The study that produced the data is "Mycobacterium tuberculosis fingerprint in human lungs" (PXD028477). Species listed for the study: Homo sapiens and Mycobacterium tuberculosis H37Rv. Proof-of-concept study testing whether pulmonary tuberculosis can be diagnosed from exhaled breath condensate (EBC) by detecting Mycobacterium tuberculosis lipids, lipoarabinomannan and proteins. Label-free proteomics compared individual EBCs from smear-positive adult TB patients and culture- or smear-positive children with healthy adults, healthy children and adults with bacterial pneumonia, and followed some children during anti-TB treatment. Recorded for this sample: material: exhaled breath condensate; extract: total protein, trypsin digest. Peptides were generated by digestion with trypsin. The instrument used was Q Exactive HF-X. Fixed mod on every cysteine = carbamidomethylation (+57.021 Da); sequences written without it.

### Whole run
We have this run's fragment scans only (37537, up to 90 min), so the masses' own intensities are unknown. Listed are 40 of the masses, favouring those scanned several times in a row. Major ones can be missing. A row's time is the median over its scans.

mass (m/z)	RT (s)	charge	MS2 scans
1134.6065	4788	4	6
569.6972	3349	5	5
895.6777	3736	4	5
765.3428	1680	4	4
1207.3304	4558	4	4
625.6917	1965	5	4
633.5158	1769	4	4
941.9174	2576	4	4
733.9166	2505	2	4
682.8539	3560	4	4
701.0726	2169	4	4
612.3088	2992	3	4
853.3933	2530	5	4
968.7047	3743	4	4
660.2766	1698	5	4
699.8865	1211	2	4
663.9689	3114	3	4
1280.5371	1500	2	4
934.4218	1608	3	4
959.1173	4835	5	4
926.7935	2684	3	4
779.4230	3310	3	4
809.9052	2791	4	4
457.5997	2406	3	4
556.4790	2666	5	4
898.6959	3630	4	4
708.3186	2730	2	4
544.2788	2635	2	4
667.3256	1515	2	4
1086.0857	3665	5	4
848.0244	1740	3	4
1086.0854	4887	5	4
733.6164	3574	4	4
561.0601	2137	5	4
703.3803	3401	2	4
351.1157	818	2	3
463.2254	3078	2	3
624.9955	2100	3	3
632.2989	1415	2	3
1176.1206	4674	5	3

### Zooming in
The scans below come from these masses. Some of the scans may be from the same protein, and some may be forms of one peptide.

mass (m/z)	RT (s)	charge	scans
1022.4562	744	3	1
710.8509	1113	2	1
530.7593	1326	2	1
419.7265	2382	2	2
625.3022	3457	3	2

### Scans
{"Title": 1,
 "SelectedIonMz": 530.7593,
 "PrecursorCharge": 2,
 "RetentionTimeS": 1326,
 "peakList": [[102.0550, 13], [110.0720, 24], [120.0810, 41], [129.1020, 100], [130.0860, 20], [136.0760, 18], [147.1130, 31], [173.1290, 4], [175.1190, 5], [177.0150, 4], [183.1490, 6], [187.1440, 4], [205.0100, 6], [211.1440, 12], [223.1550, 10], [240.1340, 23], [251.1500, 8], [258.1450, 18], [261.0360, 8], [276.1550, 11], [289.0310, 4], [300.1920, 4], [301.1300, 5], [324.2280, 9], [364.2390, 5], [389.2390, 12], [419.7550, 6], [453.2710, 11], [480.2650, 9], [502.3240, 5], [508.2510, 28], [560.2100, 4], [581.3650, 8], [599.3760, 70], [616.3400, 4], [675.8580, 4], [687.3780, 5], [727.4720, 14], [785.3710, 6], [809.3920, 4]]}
Fragment matches: y1 at 147.1130, y1-H2O at 129.1020, y1-NH3 at 130.0860, a2 at 173.1290
Possible peptides:
1. VTDQVNCPK (0.45)
2. ENDELALEK (0.05)

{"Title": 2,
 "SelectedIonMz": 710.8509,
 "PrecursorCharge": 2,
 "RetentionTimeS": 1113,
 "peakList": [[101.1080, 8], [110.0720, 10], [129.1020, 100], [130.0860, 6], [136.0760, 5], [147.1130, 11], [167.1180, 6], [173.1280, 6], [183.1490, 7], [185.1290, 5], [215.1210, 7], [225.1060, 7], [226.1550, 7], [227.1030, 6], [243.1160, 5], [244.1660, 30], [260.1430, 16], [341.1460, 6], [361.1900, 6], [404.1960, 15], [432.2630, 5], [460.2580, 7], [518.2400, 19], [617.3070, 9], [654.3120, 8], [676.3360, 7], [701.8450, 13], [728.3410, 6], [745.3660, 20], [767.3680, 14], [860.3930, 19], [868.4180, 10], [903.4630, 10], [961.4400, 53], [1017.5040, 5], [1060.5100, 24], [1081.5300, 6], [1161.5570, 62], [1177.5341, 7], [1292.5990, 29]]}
Fragment matches: y1 at 147.1130, y2 at 244.1660, y3 at 404.1960, y4 at 518.2400, y5 at 617.3070, y6 at 745.3660, y7 at 860.3930, y8 at 961.4400, y9 at 1060.5100, y10 at 1161.5570, y11 at 1292.5990, b2 at 260.1430, b3 at 361.1900, b4 at 460.2580, b6 at 676.3360, b8 at 903.4630, b9 at 1017.5040, b10 at 1177.5341, y1-H2O at 129.1020, y1-NH3 at 130.0860, y2-H2O at 226.1550, y6-NH3 at 728.3410, b2-NH3 at 243.1160, a1 at 101.1080, a4 at 432.2630, p-H2O^2+ at 701.8450
Possible peptides:
1. KMTVTDQVNCPK (0.99)

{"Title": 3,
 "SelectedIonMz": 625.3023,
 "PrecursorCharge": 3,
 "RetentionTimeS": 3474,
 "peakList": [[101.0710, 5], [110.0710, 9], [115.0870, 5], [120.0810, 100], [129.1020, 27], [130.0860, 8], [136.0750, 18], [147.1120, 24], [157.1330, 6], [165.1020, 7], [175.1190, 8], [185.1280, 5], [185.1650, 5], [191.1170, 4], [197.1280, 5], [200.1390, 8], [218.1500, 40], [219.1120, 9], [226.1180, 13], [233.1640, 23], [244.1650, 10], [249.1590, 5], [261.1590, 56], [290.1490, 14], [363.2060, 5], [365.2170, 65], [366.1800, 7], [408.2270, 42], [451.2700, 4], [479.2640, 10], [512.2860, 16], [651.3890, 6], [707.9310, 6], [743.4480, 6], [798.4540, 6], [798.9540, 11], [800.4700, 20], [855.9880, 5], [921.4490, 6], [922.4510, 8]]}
Fragment matches: y1 at 147.1120, y2 at 244.1650, y1-H2O at 129.1020, y1-NH3 at 130.0860, imm Q at 101.0710, imm H at 110.0710, imm F at 120.0810
Possible peptides:
1. SGFPQVSM(ox)FFTHTFPK (0.60)

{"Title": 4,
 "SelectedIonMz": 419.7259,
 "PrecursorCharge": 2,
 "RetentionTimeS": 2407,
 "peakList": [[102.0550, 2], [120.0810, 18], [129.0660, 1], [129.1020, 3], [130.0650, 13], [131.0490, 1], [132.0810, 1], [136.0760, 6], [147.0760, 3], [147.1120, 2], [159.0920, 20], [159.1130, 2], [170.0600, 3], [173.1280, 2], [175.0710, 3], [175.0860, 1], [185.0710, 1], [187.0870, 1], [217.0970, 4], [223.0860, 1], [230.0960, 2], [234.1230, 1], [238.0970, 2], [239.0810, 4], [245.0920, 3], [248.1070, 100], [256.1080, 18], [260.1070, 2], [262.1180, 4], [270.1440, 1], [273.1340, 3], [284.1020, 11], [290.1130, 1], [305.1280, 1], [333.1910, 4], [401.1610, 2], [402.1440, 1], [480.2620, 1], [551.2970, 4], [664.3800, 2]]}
Fragment matches: y1 at 147.1120, y2 at 333.1910, y3 at 480.2620, y4 at 551.2970, y5 at 664.3800, b2 at 175.0710, y1-H2O at 129.1020, b3-H2O at 270.1440, a2 at 147.0760, imm F at 120.0810, imm W at 159.0920
Possible peptides:
1. SSLAFWK (0.85)

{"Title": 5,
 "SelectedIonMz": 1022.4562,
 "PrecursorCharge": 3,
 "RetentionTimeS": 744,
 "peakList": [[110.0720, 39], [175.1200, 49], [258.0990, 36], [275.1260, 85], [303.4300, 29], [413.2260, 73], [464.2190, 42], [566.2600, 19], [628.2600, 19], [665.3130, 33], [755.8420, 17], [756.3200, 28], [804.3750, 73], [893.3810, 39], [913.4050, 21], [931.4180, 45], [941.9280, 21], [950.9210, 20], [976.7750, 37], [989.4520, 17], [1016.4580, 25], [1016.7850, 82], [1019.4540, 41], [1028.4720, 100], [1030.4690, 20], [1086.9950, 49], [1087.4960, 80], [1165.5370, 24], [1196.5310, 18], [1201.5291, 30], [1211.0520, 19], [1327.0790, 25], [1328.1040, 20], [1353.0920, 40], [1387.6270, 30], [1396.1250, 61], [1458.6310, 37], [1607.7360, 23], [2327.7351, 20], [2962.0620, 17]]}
Fragment matches: y1 at 175.1200, y3 at 413.2260, y5 at 665.3130, y7 at 931.4180, y8 at 1028.4720, y9 at 1165.5370, y12^2+ at 755.8420, y13 at 1607.7360, y13^2+ at 804.3750, y18^2+ at 1086.9950, y23^2+ at 1396.1250, y24^3+ at 976.7750, b2 at 275.1260, b5 at 628.2600, b6 at 756.3200, b7 at 893.3810, b12 at 1458.6310, b16^2+ at 950.9210, b17^2+ at 1019.4540, b22^2+ at 1327.0790, y7-H2O at 913.4050, y20-NH3^2+ at 1211.0520, y23-NH3^2+ at 1387.6270, b16-H2O^2+ at 941.9280, p-H2O^3+ at 1016.4580, p-NH3^3+ at 1016.7850, PHGHH internal at 566.2600, imm H at 110.0720, y18^2+ isotope at 1087.4960
Possible peptides:
1. HHSHEQHPHGHHPHAHHPHEHDTHR (0.98)

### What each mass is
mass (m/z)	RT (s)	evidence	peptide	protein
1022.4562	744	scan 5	HHSHEQHPHGHHPHAHHPHEHDTHR	HRG
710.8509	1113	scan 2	KMTVTDQVNCPK	APOD
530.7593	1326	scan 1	VTDQVNCPK (only a guess)	APOD, if the peptide is right
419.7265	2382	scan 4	SSLAFWK	APOH
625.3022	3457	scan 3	SGFPQVSM(ox)FFTHTFPK (uncertain)	HRG, if the peptide is right